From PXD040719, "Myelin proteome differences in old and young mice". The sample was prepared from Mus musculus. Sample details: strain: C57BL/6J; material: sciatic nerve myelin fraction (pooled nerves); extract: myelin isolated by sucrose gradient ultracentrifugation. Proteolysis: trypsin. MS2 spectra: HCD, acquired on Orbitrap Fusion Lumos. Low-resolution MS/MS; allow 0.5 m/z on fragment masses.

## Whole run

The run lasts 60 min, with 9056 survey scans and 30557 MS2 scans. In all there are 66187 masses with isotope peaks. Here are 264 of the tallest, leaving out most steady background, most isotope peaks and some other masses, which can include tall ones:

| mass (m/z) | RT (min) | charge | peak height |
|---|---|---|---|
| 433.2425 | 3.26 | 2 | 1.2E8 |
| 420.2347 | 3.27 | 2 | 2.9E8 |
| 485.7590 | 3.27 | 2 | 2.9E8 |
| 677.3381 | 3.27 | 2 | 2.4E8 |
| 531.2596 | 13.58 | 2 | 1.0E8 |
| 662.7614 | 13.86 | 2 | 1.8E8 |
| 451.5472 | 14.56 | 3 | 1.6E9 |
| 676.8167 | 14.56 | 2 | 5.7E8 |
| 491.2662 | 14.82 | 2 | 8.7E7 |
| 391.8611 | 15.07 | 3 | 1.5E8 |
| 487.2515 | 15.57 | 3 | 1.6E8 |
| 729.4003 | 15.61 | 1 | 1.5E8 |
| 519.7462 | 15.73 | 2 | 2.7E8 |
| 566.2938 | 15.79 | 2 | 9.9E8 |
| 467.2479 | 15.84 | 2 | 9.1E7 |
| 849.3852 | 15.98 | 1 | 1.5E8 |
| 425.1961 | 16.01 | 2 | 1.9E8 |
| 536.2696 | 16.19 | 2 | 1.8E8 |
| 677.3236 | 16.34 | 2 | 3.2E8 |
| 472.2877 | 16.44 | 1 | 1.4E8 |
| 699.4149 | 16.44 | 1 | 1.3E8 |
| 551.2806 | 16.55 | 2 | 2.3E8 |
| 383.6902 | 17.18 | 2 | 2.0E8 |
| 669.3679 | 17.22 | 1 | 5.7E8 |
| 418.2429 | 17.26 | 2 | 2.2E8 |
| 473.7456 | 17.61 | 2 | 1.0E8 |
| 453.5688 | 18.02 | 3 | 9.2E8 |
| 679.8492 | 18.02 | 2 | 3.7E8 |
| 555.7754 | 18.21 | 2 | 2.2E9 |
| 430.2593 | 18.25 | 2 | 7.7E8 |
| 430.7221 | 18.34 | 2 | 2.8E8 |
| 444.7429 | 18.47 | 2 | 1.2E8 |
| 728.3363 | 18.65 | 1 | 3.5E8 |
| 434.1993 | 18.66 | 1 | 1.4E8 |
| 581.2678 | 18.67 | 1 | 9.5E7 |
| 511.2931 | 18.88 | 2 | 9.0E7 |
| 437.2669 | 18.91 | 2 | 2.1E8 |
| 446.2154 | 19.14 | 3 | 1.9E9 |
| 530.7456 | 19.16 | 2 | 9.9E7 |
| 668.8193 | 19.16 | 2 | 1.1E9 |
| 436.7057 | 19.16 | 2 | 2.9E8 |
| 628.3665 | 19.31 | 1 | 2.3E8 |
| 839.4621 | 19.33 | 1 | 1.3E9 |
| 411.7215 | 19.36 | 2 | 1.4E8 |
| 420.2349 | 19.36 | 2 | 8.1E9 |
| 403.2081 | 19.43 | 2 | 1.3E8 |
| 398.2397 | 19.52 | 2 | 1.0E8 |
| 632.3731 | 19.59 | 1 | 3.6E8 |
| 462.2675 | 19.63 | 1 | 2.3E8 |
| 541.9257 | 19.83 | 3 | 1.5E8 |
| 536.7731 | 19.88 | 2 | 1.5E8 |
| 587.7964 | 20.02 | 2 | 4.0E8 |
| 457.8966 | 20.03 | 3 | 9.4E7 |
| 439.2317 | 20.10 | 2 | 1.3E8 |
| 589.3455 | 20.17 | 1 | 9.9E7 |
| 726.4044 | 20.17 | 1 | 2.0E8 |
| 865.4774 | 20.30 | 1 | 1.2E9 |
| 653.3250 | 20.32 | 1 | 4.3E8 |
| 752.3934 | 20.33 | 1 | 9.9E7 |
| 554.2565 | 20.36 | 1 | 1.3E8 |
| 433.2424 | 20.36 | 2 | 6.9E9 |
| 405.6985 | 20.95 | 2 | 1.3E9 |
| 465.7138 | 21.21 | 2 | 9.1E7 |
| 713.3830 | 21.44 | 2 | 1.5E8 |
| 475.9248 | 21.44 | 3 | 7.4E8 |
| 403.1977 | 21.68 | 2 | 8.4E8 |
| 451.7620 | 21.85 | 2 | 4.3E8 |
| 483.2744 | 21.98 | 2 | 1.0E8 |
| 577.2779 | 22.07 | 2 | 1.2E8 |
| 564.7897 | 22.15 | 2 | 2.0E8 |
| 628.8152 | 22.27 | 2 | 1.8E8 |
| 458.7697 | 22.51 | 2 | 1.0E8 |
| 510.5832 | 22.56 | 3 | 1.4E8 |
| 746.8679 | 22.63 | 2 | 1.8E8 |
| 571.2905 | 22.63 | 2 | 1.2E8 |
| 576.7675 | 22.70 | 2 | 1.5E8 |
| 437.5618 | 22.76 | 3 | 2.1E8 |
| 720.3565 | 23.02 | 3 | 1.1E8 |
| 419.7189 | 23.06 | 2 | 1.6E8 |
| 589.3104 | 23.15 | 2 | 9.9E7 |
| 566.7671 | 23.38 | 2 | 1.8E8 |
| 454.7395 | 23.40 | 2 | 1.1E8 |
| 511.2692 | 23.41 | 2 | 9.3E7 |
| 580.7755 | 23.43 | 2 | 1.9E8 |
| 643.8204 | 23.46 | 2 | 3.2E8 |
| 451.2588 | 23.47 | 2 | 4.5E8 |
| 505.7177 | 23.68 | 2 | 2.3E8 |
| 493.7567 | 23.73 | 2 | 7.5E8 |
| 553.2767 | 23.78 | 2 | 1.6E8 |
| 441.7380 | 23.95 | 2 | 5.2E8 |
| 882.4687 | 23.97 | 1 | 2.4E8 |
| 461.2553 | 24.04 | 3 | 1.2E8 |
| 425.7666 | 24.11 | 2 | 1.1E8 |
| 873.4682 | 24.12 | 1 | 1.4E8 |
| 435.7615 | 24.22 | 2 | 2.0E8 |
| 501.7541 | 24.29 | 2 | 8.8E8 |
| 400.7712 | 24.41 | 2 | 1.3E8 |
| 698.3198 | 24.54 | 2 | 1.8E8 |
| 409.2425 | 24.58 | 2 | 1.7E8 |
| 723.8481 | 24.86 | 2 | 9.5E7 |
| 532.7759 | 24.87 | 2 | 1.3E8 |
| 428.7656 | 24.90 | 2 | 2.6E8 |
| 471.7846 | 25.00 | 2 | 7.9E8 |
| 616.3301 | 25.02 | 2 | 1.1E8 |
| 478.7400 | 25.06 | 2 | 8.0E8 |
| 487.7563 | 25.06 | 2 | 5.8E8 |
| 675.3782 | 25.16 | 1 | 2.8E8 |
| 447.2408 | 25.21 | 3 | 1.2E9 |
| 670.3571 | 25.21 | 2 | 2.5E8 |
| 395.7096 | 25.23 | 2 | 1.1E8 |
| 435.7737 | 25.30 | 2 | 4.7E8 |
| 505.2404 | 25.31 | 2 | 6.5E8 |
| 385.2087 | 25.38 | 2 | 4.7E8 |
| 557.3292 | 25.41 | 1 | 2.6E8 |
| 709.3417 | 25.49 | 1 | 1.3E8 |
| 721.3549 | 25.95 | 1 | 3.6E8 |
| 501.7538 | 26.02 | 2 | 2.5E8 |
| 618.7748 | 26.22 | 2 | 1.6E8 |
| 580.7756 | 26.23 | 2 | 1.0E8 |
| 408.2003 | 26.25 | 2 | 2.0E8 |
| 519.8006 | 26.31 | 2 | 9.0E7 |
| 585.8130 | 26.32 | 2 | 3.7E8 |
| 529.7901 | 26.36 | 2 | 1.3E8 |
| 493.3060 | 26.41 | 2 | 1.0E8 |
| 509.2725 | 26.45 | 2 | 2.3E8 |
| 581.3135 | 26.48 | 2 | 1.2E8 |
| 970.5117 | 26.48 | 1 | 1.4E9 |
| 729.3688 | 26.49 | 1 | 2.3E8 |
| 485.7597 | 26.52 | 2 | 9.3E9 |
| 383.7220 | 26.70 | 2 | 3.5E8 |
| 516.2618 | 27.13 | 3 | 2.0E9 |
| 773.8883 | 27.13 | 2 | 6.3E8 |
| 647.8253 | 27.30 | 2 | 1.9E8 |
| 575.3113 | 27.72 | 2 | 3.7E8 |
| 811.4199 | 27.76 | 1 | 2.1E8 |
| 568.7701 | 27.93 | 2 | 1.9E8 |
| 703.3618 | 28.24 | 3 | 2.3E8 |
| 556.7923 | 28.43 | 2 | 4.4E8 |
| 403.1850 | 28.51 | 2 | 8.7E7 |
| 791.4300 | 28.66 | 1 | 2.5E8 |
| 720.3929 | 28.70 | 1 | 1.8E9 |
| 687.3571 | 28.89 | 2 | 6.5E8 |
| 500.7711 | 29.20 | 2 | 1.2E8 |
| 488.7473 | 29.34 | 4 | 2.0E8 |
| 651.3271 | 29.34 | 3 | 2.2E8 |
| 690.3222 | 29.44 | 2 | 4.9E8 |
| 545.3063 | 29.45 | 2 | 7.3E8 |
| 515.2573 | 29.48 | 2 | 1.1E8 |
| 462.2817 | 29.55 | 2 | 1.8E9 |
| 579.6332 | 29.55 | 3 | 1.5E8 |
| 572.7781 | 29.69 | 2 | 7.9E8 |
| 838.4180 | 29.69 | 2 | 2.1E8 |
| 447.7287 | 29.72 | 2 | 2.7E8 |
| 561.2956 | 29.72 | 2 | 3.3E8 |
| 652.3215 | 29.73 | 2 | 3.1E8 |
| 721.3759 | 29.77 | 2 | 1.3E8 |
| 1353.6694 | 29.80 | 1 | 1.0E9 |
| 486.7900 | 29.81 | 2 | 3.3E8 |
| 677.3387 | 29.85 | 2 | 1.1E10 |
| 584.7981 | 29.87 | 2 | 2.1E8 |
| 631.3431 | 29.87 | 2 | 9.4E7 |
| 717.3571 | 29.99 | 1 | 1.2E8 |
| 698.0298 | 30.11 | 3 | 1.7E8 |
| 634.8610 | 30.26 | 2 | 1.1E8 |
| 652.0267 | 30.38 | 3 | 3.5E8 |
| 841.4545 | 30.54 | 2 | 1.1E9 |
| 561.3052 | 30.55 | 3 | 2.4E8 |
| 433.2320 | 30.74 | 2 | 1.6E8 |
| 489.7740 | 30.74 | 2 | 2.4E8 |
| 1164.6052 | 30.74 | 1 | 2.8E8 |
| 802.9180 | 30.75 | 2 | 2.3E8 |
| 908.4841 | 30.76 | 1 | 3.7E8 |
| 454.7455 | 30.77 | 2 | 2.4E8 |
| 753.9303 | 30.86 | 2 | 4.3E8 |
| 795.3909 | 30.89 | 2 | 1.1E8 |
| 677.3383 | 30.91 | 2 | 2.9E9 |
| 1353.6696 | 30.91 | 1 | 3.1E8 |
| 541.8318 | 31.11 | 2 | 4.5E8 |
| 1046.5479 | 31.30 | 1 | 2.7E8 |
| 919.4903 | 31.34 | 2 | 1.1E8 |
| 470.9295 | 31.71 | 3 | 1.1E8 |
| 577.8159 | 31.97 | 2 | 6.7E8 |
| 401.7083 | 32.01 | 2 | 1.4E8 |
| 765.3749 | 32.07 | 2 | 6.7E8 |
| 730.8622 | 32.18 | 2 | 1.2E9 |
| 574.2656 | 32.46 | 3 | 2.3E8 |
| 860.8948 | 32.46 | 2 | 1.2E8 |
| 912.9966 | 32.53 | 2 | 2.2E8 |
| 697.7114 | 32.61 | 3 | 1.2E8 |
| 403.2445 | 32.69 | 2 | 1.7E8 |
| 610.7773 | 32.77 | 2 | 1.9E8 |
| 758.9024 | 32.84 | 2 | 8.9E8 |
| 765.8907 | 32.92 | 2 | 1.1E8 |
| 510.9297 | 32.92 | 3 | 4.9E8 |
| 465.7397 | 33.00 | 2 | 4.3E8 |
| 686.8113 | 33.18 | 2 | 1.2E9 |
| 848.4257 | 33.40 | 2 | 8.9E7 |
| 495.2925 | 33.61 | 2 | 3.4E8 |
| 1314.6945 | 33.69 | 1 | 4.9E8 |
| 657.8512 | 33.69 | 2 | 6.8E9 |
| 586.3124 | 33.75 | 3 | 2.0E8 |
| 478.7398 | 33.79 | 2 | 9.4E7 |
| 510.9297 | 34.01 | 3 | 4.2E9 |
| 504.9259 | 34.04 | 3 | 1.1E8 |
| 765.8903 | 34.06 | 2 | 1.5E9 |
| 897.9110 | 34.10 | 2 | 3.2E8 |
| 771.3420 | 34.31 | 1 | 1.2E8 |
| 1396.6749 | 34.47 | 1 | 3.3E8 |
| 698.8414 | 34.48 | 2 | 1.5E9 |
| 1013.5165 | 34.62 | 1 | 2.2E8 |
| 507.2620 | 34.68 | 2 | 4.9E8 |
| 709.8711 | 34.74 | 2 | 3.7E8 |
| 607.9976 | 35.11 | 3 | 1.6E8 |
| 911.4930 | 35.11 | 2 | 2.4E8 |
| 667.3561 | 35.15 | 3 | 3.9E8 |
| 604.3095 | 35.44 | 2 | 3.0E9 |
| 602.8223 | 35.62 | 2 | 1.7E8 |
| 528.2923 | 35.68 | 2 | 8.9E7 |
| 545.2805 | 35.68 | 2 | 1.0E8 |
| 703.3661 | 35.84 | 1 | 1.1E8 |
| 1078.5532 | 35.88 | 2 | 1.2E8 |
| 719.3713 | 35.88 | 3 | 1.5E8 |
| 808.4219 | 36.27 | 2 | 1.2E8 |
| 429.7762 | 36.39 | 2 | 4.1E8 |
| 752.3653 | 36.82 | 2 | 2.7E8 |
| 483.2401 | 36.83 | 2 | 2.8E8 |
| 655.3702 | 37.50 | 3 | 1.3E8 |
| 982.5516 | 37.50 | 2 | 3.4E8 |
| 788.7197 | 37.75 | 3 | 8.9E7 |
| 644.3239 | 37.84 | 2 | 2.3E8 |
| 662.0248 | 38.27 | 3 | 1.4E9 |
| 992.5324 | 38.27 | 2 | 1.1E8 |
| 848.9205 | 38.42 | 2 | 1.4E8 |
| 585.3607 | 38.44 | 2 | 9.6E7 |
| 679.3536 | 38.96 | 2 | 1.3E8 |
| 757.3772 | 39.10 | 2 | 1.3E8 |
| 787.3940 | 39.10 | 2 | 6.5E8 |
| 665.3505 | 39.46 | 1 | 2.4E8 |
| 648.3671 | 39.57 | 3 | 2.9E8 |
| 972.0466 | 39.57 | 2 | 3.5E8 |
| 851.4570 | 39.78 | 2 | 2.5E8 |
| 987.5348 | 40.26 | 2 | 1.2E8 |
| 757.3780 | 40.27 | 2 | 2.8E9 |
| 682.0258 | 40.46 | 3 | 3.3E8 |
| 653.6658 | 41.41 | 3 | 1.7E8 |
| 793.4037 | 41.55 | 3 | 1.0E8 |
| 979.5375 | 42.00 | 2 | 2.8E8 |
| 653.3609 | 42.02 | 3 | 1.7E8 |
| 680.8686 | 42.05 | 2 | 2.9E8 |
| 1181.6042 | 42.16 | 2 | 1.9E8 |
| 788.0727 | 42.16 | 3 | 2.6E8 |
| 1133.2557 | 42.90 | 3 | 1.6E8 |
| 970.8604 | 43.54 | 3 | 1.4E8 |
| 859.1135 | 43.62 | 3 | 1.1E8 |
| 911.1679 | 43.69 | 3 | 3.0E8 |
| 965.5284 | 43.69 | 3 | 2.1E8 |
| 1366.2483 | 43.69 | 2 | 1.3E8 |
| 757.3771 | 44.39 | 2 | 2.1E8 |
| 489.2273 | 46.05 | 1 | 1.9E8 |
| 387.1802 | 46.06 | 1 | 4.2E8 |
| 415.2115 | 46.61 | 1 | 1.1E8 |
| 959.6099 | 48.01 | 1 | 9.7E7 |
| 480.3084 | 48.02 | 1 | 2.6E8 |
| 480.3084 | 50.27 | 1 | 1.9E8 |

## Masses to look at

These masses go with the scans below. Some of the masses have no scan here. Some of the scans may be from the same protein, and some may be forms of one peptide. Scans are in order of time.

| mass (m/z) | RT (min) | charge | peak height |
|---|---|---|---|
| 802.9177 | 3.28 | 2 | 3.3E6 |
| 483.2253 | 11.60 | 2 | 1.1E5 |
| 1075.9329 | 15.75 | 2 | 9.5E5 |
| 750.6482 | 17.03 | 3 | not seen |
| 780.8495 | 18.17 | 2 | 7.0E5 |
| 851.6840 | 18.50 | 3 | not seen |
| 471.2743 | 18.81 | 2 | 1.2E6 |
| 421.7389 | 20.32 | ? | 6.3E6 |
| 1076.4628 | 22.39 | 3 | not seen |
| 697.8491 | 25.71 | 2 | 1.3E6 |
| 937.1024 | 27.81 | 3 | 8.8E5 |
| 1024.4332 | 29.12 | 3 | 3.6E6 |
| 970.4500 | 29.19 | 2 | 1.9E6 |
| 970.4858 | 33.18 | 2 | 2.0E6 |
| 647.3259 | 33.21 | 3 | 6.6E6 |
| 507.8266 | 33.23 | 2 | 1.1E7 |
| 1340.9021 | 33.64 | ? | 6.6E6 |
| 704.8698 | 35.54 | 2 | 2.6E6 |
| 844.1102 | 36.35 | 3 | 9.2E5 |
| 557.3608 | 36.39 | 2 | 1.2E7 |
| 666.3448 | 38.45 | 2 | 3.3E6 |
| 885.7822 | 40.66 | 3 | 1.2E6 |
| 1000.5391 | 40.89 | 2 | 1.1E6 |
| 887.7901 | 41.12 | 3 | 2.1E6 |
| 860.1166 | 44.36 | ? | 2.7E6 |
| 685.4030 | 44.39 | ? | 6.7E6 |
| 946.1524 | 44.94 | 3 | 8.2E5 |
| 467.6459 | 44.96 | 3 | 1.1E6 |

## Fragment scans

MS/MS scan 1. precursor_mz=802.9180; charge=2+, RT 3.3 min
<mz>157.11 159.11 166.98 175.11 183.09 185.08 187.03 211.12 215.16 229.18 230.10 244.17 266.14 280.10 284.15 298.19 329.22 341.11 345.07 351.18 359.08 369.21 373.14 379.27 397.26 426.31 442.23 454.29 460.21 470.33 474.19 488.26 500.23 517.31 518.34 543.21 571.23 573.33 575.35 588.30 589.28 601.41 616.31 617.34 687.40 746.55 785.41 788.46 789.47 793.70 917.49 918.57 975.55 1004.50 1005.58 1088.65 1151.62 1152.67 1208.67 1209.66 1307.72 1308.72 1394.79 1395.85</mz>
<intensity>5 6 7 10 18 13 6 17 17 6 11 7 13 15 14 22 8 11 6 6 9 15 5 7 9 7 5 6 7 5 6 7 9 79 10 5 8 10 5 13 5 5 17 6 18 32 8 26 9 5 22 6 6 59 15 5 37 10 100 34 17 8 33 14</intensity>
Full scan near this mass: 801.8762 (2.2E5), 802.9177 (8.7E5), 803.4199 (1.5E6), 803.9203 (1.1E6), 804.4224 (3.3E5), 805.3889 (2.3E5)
Matched peaks: y12 = 1208.67, y5 = 517.31, y10 = 1004.50, y11 = 1151.62, y12 M+1 = 1209.66, y14 = 1394.79, y15++ = 746.55, y8 = 788.46, y9 = 917.49, b3 = 298.19, a2 = 183.09, y7 = 687.40, b2 = 211.12, y6 = 616.31, y13 = 1307.72, y10 M+1 = 1005.58, b3-H2O = 280.10, a4 = 369.21, y14 M+1 = 1395.85, y11 M+1 = 1152.67, y5 M+1 = 518.34, a6 = 573.33, y1 = 175.11, y5-NH3 = 500.23, y8 M+1 = 789.47, b4 = 397.26, y13 M+1 = 1308.72, b4-H2O = 379.27, a5 = 426.31, y6 M+1 = 617.34, b5 = 454.29, y1-H2O = 157.11, b11 = 1088.65, b6 = 601.41
Candidate sequences: {"LPSVGFSETAVPGSTR": "99%"}

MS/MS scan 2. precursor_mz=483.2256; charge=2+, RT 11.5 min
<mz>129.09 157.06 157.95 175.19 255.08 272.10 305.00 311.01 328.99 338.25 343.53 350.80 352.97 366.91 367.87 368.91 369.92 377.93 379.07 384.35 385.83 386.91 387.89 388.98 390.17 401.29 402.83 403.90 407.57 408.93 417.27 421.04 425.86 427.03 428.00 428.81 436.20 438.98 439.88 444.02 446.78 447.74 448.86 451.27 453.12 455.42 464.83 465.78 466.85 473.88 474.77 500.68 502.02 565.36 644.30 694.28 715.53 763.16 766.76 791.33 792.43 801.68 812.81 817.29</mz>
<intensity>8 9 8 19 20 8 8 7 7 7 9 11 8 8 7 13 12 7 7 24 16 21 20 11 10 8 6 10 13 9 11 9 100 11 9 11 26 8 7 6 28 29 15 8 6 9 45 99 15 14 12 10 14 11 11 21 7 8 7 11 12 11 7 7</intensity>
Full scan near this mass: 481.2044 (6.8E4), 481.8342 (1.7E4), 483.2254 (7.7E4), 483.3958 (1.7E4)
Matched peaks: y7++ = 425.86, y4 = 436.20, y6 = 694.28, b2-NH3 = 255.08, y1 = 175.19, y5 = 565.36, b7 = 791.33, b6 = 644.30, y1-H2O = 157.06, b3 = 401.29, b2 = 272.10
Candidate sequences: {"DREEGGFR": "99%"}

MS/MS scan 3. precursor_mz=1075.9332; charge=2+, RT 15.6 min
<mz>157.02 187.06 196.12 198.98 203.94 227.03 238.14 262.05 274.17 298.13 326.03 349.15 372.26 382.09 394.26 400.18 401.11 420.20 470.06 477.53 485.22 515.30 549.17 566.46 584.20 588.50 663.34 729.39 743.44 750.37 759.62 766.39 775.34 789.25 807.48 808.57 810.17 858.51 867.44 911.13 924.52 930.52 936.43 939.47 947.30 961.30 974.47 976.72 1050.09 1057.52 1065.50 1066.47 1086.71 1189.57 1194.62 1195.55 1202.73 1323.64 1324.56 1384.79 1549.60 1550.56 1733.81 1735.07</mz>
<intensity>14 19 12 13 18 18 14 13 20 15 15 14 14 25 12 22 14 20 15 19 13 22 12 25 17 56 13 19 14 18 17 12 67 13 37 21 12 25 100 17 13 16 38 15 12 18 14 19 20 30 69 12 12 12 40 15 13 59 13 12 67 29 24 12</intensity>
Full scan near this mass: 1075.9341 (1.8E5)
Matched peaks: y17++ = 867.44, y11 = 1065.50, y15 = 1549.60, y15++ = 775.34, y13 = 1323.64, y12 = 1194.62, y10 = 936.43, y9 = 807.48, y15 M+1 = 1550.56, y17 = 1733.81, b6 = 515.30, b5-H2O = 400.18, y9 M+1 = 808.57, b3 = 274.17, y4 = 420.20, y8 = 750.37, y18++ = 911.13, b10-H2O = 939.47, y12 M+1 = 1195.55, y3 = 349.15, y7 = 663.34, y13 M+1 = 1324.56, y15-H2O++ = 766.39, y11 M+1 = 1066.47
Candidate sequences: {"SGEGSPSPEEEEEGSGEGASSR": "99%"}

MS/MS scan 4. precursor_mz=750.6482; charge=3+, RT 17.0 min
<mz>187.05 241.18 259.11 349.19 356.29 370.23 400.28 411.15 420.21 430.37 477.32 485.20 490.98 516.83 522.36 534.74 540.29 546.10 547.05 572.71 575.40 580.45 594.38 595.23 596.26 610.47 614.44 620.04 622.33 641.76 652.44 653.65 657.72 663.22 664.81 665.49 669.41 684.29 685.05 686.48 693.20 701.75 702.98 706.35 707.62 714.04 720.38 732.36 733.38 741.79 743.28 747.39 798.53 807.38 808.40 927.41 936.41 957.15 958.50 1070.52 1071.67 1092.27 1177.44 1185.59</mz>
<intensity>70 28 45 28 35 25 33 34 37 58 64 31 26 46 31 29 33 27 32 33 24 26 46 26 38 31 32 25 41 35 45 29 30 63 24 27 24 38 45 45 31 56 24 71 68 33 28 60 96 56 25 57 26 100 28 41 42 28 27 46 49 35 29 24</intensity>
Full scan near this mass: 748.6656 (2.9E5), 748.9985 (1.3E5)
Compared with scan 3, the neutral mass is about 99.07 Da heavier. Recurring here: scan 3's y3, y4, y7, y9 and y10. Shifted by that mass: scan 3's b6 to 614.44 (b7 here).
Matched peaks: y9 = 807.38, b2 = 187.05, y5 = 477.32, y7 = 663.22, b5 = 430.37, y10 = 936.41, b10 = 927.41, y4 = 420.21, b7 = 614.44, b13++ = 657.72, y12-NH3 = 1177.44, y3 = 349.19, y9 M+1 = 808.40, b9 = 798.53, b12 = 1185.59
Candidate sequences: {"VSGEGSPSPEEEEEGSGEGASSR": "99%"}

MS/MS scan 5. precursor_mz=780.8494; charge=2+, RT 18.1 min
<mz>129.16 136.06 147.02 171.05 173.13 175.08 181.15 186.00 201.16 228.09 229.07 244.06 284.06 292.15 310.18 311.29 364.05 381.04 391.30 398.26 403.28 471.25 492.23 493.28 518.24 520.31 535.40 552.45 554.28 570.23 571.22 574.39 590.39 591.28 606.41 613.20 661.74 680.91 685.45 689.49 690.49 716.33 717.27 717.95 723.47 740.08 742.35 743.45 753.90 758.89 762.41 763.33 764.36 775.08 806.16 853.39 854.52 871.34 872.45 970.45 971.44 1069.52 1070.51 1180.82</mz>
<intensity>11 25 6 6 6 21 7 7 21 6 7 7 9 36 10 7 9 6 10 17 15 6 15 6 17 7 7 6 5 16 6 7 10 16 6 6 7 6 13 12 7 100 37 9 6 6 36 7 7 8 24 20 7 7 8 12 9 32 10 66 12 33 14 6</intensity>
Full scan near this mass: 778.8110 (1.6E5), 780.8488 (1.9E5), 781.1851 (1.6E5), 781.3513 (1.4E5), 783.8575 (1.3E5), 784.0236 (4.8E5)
Matched peaks: y10 = 970.45, y8 = 742.35, y11 = 1069.52, y9 = 871.34, Y immonium = 136.06, b2 = 201.16, y4 = 398.26, b5 = 591.28, y6 = 570.23, b4 = 492.23, y11 M+1 = 1070.51, y7 = 685.45, y9-H2O = 853.39, y10 M+1 = 971.44, y1-H2O = 129.16, y12-H2O++ = 590.39, y9 M+1 = 872.45, y2 = 284.06, b3 = 364.05, b5-NH3 = 574.39, y11++ = 535.40, y8 M+1 = 743.45, y13++ = 680.91, a2 = 173.13, y6 M+1 = 571.22, b4 M+1 = 493.28, y1 = 147.02
Candidate sequences: {"AEYQVVEGDGDGGHK": "99%"}

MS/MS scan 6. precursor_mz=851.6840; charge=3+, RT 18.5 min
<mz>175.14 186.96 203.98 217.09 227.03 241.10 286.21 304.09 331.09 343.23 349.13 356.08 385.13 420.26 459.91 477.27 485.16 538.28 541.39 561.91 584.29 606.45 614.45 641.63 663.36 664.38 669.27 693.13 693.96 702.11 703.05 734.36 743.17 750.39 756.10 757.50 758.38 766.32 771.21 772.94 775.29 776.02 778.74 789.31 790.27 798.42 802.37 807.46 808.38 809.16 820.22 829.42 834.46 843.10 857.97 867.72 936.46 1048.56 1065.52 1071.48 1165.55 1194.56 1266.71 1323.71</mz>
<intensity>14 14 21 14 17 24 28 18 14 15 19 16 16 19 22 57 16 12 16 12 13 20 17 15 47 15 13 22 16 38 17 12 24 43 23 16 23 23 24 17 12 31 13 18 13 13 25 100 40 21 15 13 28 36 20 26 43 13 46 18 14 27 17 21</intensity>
Relative to scan 4, this peptide measures about 303.11 Da heavier. Shared peaks include scan 4's y3, y4, y5, y7, y9 and y10.
Matched peaks: y9 = 807.46, y5 = 477.27, y7 = 663.36, y11 = 1065.52, y10 = 936.46, y8 = 750.39, y9 M+1 = 808.38, b3-H2O = 286.21, y12 = 1194.56, y17++ = 867.72, b9-H2O = 802.37, y13 = 1323.71, y6 = 606.45, y3 = 349.13, y4 = 420.26, b3 = 304.09, b4-H2O = 385.13, y7 M+1 = 664.38, y1 = 175.14, b2 = 217.09, y15++ = 775.29
Candidate sequences: {"SESVSGEGSPSPEEEEEGSGEGASSR": "99%"}

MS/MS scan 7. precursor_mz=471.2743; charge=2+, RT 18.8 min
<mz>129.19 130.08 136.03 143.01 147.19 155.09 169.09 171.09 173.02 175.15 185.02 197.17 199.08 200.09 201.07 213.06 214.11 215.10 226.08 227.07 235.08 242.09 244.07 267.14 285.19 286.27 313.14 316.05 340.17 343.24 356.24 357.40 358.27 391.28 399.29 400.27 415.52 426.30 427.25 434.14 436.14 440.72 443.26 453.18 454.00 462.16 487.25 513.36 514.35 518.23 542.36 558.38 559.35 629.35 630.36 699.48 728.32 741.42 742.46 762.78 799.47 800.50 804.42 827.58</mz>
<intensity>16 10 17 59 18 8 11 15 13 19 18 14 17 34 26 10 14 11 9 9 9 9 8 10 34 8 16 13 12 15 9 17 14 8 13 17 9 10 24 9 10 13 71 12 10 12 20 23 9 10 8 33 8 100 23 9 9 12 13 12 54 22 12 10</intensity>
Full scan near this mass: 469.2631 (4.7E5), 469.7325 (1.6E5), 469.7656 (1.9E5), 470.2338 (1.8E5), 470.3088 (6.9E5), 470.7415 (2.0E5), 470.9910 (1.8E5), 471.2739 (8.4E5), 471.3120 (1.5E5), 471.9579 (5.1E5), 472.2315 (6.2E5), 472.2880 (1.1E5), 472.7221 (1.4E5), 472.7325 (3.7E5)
Matched peaks: y7 = 629.35, b2 = 143.01, y9 = 799.47, a4 = 285.19, b3 = 200.09, y6 = 558.38, y7 M+1 = 630.36, y9 M+1 = 800.50, y5 = 487.25, y1 = 147.19, y4 = 400.27, b4 = 313.14, y3 = 343.24, y8 = 742.46, y6 M+1 = 559.35, b7 = 542.36, y9-H2O++ = 391.28
Candidate sequences: {"AAGIAASGPVK": "99%"}

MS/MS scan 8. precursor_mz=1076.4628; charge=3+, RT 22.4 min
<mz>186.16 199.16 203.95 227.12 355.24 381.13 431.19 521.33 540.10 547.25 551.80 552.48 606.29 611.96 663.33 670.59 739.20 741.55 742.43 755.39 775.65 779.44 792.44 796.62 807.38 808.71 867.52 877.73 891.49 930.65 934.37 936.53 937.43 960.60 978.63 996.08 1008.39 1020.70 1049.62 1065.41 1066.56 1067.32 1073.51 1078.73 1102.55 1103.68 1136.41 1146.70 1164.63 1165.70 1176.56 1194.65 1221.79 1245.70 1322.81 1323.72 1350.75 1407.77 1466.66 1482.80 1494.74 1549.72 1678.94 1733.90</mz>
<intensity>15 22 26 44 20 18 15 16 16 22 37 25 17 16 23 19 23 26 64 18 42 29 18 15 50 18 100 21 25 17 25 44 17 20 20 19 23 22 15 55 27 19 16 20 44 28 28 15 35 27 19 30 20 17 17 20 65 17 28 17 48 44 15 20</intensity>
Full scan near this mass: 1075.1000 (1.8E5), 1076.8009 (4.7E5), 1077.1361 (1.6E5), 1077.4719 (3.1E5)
Compared with scan 6, this peptide measures about 674.34 Da heavier. Shared peaks include that scan's y7, y9, y10, y11, y12, y13, y15++ and y17++. Moved by the same mass: scan 6's b2 to 891.49 (b8 here), b3 to 978.63 (b9 here).
Matched peaks: y17++ = 867.52, b13 = 1350.75, y11 = 1065.41, y9 = 807.38, b15 = 1494.74, y10 = 936.53, y15 = 1549.72, y15++ = 775.65, b11 = 1164.63, y12 = 1194.65, b11 M+1 = 1165.70, y11 M+1 = 1066.56, b8 = 891.49, y7 = 663.33, b5 = 547.25, y13 = 1323.72, b9 = 978.63, b12 = 1221.79, y17 = 1733.90, b9-H2O = 960.60, y12-H2O = 1176.56, b14 = 1407.77, y10 M+1 = 937.43, y19-H2O++ = 930.65, y6 = 606.29, b22++ or b11-H2O = 1146.70, b16++ = 796.62, a10 = 1049.62, b17 = 1678.94
Candidate sequences: {"RVGFSQSESVSGEGSPSPEEEEEGSGEGASSR": "99%"}

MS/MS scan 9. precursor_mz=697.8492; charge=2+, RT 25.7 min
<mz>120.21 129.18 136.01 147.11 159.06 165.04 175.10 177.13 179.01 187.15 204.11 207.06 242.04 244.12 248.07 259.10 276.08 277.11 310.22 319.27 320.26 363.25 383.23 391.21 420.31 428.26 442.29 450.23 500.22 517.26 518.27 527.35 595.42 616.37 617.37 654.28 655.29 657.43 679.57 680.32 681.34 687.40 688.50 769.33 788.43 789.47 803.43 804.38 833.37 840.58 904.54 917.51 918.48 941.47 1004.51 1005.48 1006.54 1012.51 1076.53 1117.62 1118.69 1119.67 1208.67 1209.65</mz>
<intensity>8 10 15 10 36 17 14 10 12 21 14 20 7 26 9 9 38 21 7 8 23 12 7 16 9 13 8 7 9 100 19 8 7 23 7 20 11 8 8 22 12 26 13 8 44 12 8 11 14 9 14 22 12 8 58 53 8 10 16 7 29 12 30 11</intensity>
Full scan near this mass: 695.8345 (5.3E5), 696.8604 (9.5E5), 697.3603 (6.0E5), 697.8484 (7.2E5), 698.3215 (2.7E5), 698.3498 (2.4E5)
Against scan 1, the neutral mass is about 210.14 Da lighter. The peaks in common include scan 1's y1, y5, y6, y7, y8, y9, y10 and y12. Moved by the same mass: scan 1's b4 to 187.15 (b2 here), b5 to 244.12 (b3 here), b6 to 391.21 (b4 here).
Matched peaks: y5 = 517.26, y10 = 1004.51, y8 = 788.43, y2 = 276.08, a2 = 159.06, y12 = 1208.67, b3 = 244.12, y7 = 687.40, y6 = 616.37, a7 = 680.32, y9 = 917.51, b2 = 187.15, y13++ = 654.28, y5 M+1 = 518.27, b4 = 391.21, y1 = 175.10, y7 M+1 = 688.50, y3 = 363.25, y9 M+1 = 918.48, y8 M+1 = 789.47, y12 M+1 = 1209.65, y5-NH3 = 500.22, y4 = 420.31, F immonium = 120.21, a5 = 450.23, y6 M+1 = 617.37
Candidate sequences: {"SVGFSETAVPGSTR": "99%"}

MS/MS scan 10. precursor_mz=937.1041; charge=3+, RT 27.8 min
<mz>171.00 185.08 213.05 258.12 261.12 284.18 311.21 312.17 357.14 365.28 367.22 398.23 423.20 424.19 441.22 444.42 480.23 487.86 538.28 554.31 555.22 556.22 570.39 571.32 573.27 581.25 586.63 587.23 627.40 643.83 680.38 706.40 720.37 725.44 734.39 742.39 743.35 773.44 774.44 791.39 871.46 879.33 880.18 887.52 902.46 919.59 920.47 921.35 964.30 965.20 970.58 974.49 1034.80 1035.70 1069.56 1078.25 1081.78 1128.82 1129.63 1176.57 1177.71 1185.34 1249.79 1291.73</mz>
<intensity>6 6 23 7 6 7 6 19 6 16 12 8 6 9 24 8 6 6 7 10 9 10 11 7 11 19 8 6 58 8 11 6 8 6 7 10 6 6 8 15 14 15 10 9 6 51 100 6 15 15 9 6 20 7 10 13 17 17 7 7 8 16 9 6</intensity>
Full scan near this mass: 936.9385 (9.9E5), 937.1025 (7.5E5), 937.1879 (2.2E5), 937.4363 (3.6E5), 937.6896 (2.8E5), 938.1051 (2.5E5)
Against scan 5, the neutral mass is about 1248.61 Da heavier. The peaks in common include scan 5's y4, y6, y9 and y11.
Matched peaks: b17++ or b9-H2O = 920.47, a6 = 627.40, b4 = 441.22, b2 = 213.05, y20++ or b19++ = 1034.80, b3 = 312.17, y22++ = 1128.82, y23++ = 1185.34, y9 = 871.46, y21++ = 1078.25, y6 = 570.39, y8 or b7 = 742.39, y11 = 1069.56, b5 = 554.31, y24++ or b12 = 1249.79, y4 = 398.23, a2 = 185.08, b4-H2O = 423.20
Candidate sequences: {"PDVELTSPVSSHAEYQVVEGDGDGGHK": "98%"}

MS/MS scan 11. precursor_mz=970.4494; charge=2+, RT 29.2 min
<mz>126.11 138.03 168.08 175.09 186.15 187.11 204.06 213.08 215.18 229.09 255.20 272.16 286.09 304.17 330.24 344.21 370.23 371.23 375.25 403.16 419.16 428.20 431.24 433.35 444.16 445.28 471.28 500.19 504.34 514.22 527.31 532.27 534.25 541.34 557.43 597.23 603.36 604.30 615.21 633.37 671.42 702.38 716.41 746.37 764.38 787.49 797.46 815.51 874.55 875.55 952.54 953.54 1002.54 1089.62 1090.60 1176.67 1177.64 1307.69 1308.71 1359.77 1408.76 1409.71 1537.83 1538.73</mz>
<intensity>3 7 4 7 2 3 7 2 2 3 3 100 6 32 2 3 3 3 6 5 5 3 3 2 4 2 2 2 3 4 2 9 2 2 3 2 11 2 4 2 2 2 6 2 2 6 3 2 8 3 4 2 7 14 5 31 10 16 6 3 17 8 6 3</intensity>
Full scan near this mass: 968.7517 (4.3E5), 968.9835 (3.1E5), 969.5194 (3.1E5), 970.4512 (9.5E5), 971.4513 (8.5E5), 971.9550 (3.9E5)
Matched peaks: y2 or b3 = 304.17, y11 = 1176.67, y13 = 1408.76, y12 = 1307.69, y10 = 1089.62, y5 = 603.36, y11 M+1 = 1177.64, b5 or y4 = 532.27, y8 = 874.55, y13 M+1 = 1409.71, y9 = 1002.54, y1 = 175.09, y6 = 716.41, y14 = 1537.83, y12 M+1 = 1308.71, y7 = 787.49, a4 = 375.25, y3 = 419.16, b4 = 403.16, y10 M+1 = 1090.60, y14 M+1 = 1538.73, a5 = 504.34, y8 M+1 = 875.55, b7-H2O = 746.37, b6 = 633.37, b7 = 764.38, y5 M+1 = 604.30
Candidate sequences: {"TSDVETMSSQSALALDER": "99%"}

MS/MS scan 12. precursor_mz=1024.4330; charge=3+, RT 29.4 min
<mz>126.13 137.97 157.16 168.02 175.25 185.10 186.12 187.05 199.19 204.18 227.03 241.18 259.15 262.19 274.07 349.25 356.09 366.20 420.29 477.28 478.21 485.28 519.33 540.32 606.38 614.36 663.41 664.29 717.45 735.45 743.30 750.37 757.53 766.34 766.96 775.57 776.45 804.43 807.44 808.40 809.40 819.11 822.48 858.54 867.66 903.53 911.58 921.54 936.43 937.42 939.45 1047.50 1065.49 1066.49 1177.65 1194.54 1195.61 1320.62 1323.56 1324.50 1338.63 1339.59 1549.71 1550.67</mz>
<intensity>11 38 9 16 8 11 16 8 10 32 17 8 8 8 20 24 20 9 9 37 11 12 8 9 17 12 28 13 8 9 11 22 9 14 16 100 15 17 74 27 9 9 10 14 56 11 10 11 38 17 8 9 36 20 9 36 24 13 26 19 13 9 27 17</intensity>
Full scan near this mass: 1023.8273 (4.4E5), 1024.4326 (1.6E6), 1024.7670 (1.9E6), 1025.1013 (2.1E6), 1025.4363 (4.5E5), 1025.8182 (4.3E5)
Relative to scan 8, this peptide measures about 156.09 Da lighter. Recurring here: that scan's y7, y9, y10, y13, y15, y15++ and y17++. Shifted by that mass: that scan's b8 to 735.45 (b7 here), b9 to 822.48 (b8 here), b15 to 1338.63 (b14 here).
Matched peaks: y15++ = 775.57, y9 = 807.44, y17++ = 867.66, y10 = 936.43, y5 = 477.28, y11 or b11 = 1065.49, y12 or b12 = 1194.54, y7 = 663.41, y15 = 1549.71, y9 M+1 = 808.40, y13 = 1323.56, y3 = 349.25, y8 = 750.37, y13 M+1 = 1324.50, y15 M+1 = 1550.67, y10 M+1 = 937.42, b6 or y6 = 606.38, b8-H2O = 804.43, y17-H2O++ = 858.54, y15-H2O++ = 766.34, b14 = 1338.63, b14-H2O = 1320.62, y7 M+1 = 664.29, b9 = 921.54, b9-H2O = 903.53, y5 M+1 = 478.21, b8 = 822.48, b14 M+1 = 1339.59, y4 = 420.29, b2 = 157.16, b7 = 735.45, b11-H2O or y11-H2O = 1047.50, y16++ = 819.11, y2 = 262.19, b5 = 519.33, y19++ or b19++ = 939.45, b7-H2O = 717.45, y1 or y3++ = 175.25
Candidate sequences: {"VGFSQSESVSGEGSPSPEEEEEGSGEGASSR": "99%"}

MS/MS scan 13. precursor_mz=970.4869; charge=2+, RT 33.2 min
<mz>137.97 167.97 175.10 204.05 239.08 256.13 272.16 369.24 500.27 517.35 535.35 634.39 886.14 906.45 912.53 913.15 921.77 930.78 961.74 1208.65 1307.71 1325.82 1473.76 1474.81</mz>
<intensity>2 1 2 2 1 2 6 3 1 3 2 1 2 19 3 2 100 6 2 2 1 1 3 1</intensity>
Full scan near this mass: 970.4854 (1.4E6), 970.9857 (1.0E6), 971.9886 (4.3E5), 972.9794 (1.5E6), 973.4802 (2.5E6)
Matched peaks: precursor-H3PO4++ = 921.77, y5 = 517.35, y15-H3PO4 = 1473.76, b3 = 369.24, y1 = 175.10, b5-H3PO4 = 535.35, b2 = 256.13, b13-H3PO4 = 1325.82, b6-H3PO4 = 634.39
Candidate sequences: {"VRLPS[Phospho]VGFSETAVPGSTR": "85%"}

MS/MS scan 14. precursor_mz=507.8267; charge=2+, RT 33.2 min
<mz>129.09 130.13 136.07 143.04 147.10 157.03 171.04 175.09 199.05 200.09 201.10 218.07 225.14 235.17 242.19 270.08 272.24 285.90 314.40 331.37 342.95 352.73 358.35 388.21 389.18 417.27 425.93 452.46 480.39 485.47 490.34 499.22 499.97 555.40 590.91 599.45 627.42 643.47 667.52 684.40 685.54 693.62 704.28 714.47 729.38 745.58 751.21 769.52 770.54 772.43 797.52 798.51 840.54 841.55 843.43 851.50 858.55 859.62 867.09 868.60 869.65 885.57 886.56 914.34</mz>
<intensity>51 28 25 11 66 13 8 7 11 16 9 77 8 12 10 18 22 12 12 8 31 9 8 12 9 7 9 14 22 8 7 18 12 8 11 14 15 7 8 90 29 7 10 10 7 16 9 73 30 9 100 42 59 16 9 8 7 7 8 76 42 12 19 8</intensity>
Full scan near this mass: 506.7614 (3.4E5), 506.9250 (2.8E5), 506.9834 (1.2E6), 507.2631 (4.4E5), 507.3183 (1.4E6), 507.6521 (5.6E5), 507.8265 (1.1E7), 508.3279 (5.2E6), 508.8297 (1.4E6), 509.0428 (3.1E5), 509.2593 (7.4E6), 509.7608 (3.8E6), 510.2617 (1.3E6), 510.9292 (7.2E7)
Matched peaks: b7 = 797.52, b6 = 684.40, y2 = 218.07, b8 = 868.60, y1 = 147.10, a1 = 129.09, b7 M+1 = 798.51, b8 M+1 = 869.65, b6++ = 342.95, b6 M+1 = 685.54, b4 = 480.39, b2 = 270.08, y7 = 745.58, y2-H2O = 200.09, b5 = 627.42, a5 = 599.45, y4 = 388.21, a2 = 242.19, y3 = 331.37, b8-NH3 = 851.50, y8 = 858.55
Candidate sequences: {"RLPLFGLAK": "99%"}

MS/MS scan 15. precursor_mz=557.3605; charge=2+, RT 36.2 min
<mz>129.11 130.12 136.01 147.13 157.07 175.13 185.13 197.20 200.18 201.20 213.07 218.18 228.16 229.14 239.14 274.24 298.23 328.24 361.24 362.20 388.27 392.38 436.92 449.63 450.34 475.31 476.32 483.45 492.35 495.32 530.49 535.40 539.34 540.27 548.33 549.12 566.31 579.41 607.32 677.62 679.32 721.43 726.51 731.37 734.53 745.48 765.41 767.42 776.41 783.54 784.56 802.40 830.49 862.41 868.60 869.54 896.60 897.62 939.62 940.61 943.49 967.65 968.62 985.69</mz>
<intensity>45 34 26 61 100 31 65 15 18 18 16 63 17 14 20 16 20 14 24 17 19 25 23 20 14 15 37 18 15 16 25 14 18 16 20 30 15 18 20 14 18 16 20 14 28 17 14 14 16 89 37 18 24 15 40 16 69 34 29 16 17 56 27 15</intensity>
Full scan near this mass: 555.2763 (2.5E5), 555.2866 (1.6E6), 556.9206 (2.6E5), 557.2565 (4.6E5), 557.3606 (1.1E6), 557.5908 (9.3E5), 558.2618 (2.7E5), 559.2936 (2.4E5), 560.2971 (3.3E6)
Compared with scan 14, the neutral mass is about 99.07 Da heavier. Recurring here: scan 14's y1, y2, y4 and y7. Shifted by that mass: scan 14's b4 to 579.41 (b5 here), b5 to 726.51 (b6 here), b6 to 783.54 (b7 here), b7 to 896.60 (b8 here), b8 to 967.65 (b9 here).
Matched peaks: b7 = 783.54, b8 = 896.60, y2 = 218.18, y1 = 147.13, b9 = 967.65, y1-H2O = 129.11, b7 M+1 = 784.56, b8 M+1 = 897.62, a9 = 939.62, b9 M+1 = 968.62, b2-NH3 = 239.14, b6 = 726.51, precursor-H2O++ = 548.33, y4 = 388.27, b5 = 579.41, y2-H2O = 200.18, y7 = 745.48, a2 = 228.16, y5 = 535.40, b7-H2O = 765.41
Candidate sequences: {"VRLPLFGLAK": "99%"}

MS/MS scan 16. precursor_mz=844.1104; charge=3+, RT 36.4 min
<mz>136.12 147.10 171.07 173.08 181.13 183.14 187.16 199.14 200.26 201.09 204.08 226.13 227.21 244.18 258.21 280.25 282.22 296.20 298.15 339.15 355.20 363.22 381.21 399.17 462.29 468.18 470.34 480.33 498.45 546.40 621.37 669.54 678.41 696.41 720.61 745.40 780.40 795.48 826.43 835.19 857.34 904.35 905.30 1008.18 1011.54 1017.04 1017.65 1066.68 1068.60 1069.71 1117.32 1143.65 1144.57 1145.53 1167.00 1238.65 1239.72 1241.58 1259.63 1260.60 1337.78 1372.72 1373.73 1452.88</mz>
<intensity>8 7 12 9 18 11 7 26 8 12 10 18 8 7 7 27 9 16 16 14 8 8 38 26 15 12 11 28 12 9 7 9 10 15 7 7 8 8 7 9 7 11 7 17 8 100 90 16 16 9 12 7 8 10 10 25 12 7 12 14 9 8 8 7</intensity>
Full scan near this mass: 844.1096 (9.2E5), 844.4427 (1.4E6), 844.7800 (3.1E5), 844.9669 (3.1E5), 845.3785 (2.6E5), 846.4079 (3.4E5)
Matched peaks: y20++ = 1017.04, b4-H2O = 381.21, b5-H2O = 480.33, b3-H2O = 280.25, b2 = 199.14, b4 = 399.17, y13 = 1238.65, b2-H2O = 181.13, y20-H2O++ = 1008.18, y11 = 1068.60, b3 = 298.15, y21++ = 1066.68, b5 = 498.45, y2-NH3 = 201.09, y13 M+1 = 1239.72, y22++ = 1117.32, a2 = 171.07, a5 = 470.34, y18++ = 904.35, y23++ = 1167.00, y20+++ = 678.41, y14++ = 669.54, y11 M+1 = 1069.71, y14 = 1337.78, y6 = 546.40, y10 = 1011.54, y9-NH3 = 857.34, y8 = 745.40, y15 = 1452.88, y1 = 147.10
Candidate sequences: {"PTVTVPQLELDVGLGHEAQAGEAAK": "99%"}

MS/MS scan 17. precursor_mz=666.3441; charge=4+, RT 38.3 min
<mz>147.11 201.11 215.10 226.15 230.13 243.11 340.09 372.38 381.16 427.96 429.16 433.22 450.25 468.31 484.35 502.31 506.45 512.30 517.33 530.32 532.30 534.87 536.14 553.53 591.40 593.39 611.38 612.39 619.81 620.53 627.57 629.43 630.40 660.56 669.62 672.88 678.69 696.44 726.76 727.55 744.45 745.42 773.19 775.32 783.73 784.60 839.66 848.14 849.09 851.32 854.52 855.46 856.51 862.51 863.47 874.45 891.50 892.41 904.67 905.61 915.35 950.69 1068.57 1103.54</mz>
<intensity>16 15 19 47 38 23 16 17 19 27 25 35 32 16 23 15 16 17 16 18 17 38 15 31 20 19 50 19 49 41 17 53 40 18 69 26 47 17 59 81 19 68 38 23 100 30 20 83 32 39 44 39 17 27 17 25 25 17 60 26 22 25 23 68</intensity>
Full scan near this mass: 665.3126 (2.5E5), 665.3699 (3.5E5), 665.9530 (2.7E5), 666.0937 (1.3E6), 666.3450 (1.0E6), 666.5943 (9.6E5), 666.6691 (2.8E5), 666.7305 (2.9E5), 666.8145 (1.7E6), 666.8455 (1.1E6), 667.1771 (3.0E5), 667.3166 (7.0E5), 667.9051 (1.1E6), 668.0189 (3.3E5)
Matched peaks: y16++ = 783.73, y17++ = 848.14, y14++ = 669.62, y8 = 745.42, y18++ = 904.67, y15++ = 726.76, b6 = 629.43, y13++ = 619.81, y20+++ = 678.69, b8 = 854.52, y11++ = 534.87, y9 = 874.45, y11 = 1068.57, y12++ = 591.40, b5 = 530.32, y14-H2O++ = 660.56, b5-H2O = 512.30, y10++ = 506.45, y1 = 147.11, a5 = 502.31, a2 or y2-NH3 = 201.11
Candidate sequences: {"MPTVTVPQLELDVGLGHEAQAGEAAK isolated at M+1": "98%"}

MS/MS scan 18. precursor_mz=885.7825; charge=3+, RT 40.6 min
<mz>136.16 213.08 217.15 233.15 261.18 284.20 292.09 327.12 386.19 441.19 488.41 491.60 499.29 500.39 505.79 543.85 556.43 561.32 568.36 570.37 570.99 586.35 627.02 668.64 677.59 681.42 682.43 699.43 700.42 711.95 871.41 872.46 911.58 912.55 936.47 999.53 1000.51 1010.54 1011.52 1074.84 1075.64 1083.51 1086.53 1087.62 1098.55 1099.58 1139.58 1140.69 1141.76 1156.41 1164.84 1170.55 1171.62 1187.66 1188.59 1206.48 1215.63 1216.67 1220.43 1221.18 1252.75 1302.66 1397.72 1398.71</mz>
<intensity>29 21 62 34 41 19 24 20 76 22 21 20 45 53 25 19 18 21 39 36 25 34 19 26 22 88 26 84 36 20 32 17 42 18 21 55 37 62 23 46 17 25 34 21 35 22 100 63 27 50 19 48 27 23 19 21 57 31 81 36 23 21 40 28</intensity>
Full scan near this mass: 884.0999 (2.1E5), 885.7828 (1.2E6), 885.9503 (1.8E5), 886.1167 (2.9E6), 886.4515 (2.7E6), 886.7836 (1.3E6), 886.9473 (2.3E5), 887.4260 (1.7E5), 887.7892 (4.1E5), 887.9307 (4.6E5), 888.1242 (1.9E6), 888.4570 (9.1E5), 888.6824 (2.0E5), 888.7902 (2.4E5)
Matched peaks: b10 = 1139.58, b6-H2O = 681.42, b6 = 699.43, b22++ = 1220.43, b3 = 386.19, b10 M+1 = 1140.69, b9 = 1010.54, y2 = 217.15, y11 = 1215.63, b21++ = 1156.41, b20++ = 1074.84, b4 = 499.29, b8 = 911.58, b10++ = 570.37, b6 M+1 = 700.42, b5 = 586.35, y11 M+1 = 1216.67, Y immonium = 136.16, b12-H2O++ = 668.64, b6-H2O M+1 = 682.43, b9++ = 505.79, b11 = 1252.75, b9 M+1 = 1011.52, b12++ = 677.59, y12 = 1302.66, y3-H2O = 327.12, b13-H2O++ = 711.95, b11++ = 627.02, b8 M+1 = 912.55
Candidate sequences: {"TFHLSLPDVELTSPVSSHAEYQVV": "99%"}

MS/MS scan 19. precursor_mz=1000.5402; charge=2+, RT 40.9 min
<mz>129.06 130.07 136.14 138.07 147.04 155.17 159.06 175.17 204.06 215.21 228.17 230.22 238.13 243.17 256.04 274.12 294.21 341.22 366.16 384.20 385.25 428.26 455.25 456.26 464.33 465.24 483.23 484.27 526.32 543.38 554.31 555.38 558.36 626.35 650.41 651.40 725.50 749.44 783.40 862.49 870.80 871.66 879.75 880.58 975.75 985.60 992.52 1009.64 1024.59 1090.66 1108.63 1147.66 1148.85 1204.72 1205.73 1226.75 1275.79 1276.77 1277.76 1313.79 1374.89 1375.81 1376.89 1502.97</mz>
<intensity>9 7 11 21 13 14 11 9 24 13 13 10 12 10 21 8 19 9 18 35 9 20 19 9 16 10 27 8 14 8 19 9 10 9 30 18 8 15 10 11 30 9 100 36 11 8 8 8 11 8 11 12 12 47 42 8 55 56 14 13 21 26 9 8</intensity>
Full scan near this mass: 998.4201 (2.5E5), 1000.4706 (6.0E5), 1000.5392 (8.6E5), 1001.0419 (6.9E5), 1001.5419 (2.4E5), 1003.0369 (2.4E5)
Matched peaks: y18++ = 879.75, y13 = 1275.79, y12 = 1204.72, y12 M+1 = 1205.73, y18-H2O++ = 870.80, y6 = 650.41, y14 = 1374.89, y2 = 294.21, y4 = 464.33, y7 = 749.44, a2 = 215.21, y1 = 147.04, y11 = 1147.66, y8 = 862.49, y9 = 975.75, b2 = 243.17, b6 = 626.35, y1-H2O = 129.06, y15 = 1502.97, precursor-NH3++ = 992.52, y10 = 1090.66, b7 = 725.50
Candidate sequences: {"ELPGTQVAGGDLLVGEGIFK": "99%"}

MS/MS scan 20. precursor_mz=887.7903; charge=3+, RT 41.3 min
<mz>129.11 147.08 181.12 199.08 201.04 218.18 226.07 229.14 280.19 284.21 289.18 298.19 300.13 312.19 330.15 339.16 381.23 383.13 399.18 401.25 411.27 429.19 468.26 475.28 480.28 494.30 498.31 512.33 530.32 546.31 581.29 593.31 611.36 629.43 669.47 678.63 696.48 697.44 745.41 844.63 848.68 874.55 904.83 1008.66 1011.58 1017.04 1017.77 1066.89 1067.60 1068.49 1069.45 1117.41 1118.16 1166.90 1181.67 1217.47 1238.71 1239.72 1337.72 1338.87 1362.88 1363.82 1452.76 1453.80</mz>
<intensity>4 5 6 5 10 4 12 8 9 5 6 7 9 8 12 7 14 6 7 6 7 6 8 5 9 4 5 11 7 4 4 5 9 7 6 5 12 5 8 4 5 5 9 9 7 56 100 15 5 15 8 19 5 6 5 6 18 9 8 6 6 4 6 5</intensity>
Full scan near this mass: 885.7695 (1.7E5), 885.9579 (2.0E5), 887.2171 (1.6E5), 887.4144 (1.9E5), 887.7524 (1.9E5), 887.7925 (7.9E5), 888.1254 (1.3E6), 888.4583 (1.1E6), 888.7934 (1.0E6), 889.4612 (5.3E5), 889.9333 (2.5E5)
Compared with scan 16, the neutral mass is about 131.04 Da heavier. Recurring here: that scan's y14, y14++, y15, y18++, y20++, y21++, y22++ and y23++. Moved by the same mass: scan 16's b2 to 330.15 (b3 here), b3 to 429.19 (b4 here), b4 to 530.32 (b5 here), b5 to 629.43 (b6 here).
Matched peaks: y20++ = 1017.04, y22++ = 1117.41, y13 = 1238.71, y21++ = 1066.89, y11 = 1068.49, b3 = 330.15, b5-H2O = 512.33, y13 M+1 = 1239.72, y18++ = 904.83, y11 M+1 = 1069.45, b2 = 229.14, b3-H2O = 312.19, y8 = 745.41, y14 = 1337.72, y10 = 1011.58, b4-H2O = 411.27, b6 = 629.43, b5 = 530.32, y15 = 1452.76, y14 M+1 = 1338.87, b4 = 429.19, y14++ = 669.47, y23++ = 1166.90, y3 = 289.18, y5 = 475.28, y9 = 874.55, y15 M+1 = 1453.80, y1 = 147.08, y6 = 546.31, y1-H2O = 129.11, y2 = 218.18
Candidate sequences: {"MPTVTVPQLELDVGLGHEAQAGEAAK": "99%"}

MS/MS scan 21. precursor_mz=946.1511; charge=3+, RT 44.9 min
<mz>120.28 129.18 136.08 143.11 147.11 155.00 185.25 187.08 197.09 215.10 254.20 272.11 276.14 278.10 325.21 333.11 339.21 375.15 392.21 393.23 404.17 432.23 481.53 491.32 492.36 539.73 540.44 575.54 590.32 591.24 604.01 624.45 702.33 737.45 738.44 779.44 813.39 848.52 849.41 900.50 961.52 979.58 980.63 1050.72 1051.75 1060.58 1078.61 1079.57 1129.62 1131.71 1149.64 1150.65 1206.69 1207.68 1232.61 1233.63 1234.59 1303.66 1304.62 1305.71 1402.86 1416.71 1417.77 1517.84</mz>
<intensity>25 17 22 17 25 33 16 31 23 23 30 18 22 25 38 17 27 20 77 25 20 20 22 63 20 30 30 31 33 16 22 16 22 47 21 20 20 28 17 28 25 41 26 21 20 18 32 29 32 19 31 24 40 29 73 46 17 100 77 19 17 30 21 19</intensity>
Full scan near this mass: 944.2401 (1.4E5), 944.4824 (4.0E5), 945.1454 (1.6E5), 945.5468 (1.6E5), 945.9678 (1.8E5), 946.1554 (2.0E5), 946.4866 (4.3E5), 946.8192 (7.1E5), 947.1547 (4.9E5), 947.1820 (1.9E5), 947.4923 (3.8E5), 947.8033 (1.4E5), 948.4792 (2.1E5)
Matched peaks: y11 = 1303.66, y3 = 392.21, y11 M+1 = 1304.62, y10 = 1232.61, y4 = 491.32, y6 = 737.45, y10 M+1 = 1233.63, b9 = 979.58, b12 = 1206.69, y5 = 590.32, b10 = 1078.61, y9 = 1129.62, b11 = 1149.64, b11++ = 575.54, y12 = 1416.71, b12 M+1 = 1207.68, y7 = 900.50, b8-H2O = 848.52, b9 M+1 = 980.63, b9-H2O = 961.52, y1 = 147.11, y3 M+1 = 393.23, y2 = 278.10, b11 M+1 = 1150.65, a3 = 276.14, Y immonium = 136.08, b12++ = 604.01, y6 M+1 = 738.44, y12 M+1 = 1417.77, b20++ = 1050.72, y3-NH3 = 375.15, b4 = 432.23, b7 = 779.44, y4 M+1 = 492.36, y13 = 1517.84, b11-H2O = 1131.71, b10-H2O = 1060.58, a2 or y1-H2O = 129.18, y5 M+1 = 591.24
Candidate sequences: {"VGFQSFLSLVAGLTIACNDYFVVNMK": "99%"}

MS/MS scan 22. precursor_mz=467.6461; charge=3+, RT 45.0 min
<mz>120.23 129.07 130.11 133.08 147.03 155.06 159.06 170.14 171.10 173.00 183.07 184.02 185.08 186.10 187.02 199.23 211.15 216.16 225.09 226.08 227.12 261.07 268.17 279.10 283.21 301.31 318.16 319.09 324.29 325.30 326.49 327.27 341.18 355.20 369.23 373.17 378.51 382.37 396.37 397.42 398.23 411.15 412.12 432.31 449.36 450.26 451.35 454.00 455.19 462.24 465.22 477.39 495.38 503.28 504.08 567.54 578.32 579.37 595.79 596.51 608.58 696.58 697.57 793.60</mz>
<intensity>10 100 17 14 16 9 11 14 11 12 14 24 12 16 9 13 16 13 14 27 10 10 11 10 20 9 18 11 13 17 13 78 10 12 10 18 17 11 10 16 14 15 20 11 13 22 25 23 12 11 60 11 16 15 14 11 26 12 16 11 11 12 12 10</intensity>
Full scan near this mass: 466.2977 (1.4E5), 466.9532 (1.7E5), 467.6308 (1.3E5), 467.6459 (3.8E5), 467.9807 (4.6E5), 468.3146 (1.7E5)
Matched peaks: y1-H2O = 129.07, y4 = 465.22, y5 = 578.32, y8++ = 454.00, y3 = 318.16, b3 = 495.38, y7++ = 397.42, y1 = 147.03, y9++ = 503.28, y5 M+1 = 579.37, b3-H2O = 477.39, y10++ = 567.54, b1 = 268.17, b2 = 396.37, y2 = 261.07
Candidate sequences: {"[Myristoyl]-GKVLSKIFGNK": "85%"}

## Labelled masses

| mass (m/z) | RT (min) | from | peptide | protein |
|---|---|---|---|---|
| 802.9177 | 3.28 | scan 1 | LPSVGFSETAVPGSTR | Prx |
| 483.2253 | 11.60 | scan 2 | DREEGGFR | Prx |
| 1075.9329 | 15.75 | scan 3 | SGEGSPSPEEEEEGSGEGASSR | Prx |
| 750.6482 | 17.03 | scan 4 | VSGEGSPSPEEEEEGSGEGASSR | Prx |
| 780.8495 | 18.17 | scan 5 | AEYQVVEGDGDGGHK | Prx |
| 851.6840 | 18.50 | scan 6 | SESVSGEGSPSPEEEEEGSGEGASSR | Prx |
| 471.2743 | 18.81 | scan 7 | AAGIAASGPVK | Map1b |
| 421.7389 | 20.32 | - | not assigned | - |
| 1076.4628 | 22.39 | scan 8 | RVGFSQSESVSGEGSPSPEEEEEGSGEGASSR | Prx |
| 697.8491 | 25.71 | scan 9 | SVGFSETAVPGSTR | Prx |
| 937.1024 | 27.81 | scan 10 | PDVELTSPVSSHAEYQVVEGDGDGGHK | Prx |
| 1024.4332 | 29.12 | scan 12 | VGFSQSESVSGEGSPSPEEEEEGSGEGASSR | Prx |
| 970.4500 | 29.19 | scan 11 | TSDVETMSSQSALALDER | Map1b |
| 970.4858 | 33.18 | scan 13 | VRLPS[Phospho]VGFSETAVPGSTR | Prx |
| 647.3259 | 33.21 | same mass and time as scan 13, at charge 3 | VRLPS[Phospho]VGFSETAVPGSTR | Prx |
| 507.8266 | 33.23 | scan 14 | RLPLFGLAK | Prx |
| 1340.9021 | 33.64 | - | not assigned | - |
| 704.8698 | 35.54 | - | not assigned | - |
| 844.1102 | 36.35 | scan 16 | PTVTVPQLELDVGLGHEAQAGEAAK | Prx |
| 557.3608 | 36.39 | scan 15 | VRLPLFGLAK | Prx |
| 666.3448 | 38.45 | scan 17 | MPTVTVPQLELDVGLGHEAQAGEAAK isolated at M+1 | Prx |
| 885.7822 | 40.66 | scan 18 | TFHLSLPDVELTSPVSSHAEYQVV | Prx |
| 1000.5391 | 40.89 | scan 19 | ELPGTQVAGGDLLVGEGIFK | Prx |
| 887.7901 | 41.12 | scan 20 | MPTVTVPQLELDVGLGHEAQAGEAAK | Prx |
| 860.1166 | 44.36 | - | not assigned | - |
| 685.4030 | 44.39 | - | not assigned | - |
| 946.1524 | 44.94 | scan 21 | VGFQSFLSLVAGLTIACNDYFVVNMK | S100a10 |
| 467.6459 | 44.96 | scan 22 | [Myristoyl]-GKVLSKIFGNK | Arf6 |

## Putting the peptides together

- Scans 1, 2, 3, 4, 5, 6, 8, 9, 10, 12, 13, 14, 15, 16, 17, 18, 19 and 20: 17 peptides of Periaxin (Prx, O55103). These scans cover residues 1129-1174, 1205-1237, 1240-1249, 1269-1300 and 1357-1382 of its 1391 residues.
- Scans 7 and 11: 2 peptides of Microtubule-associated protein 1B (Map1b, P14873). These scans cover residues 808-818 and 1473-1490 of its 2464 residues.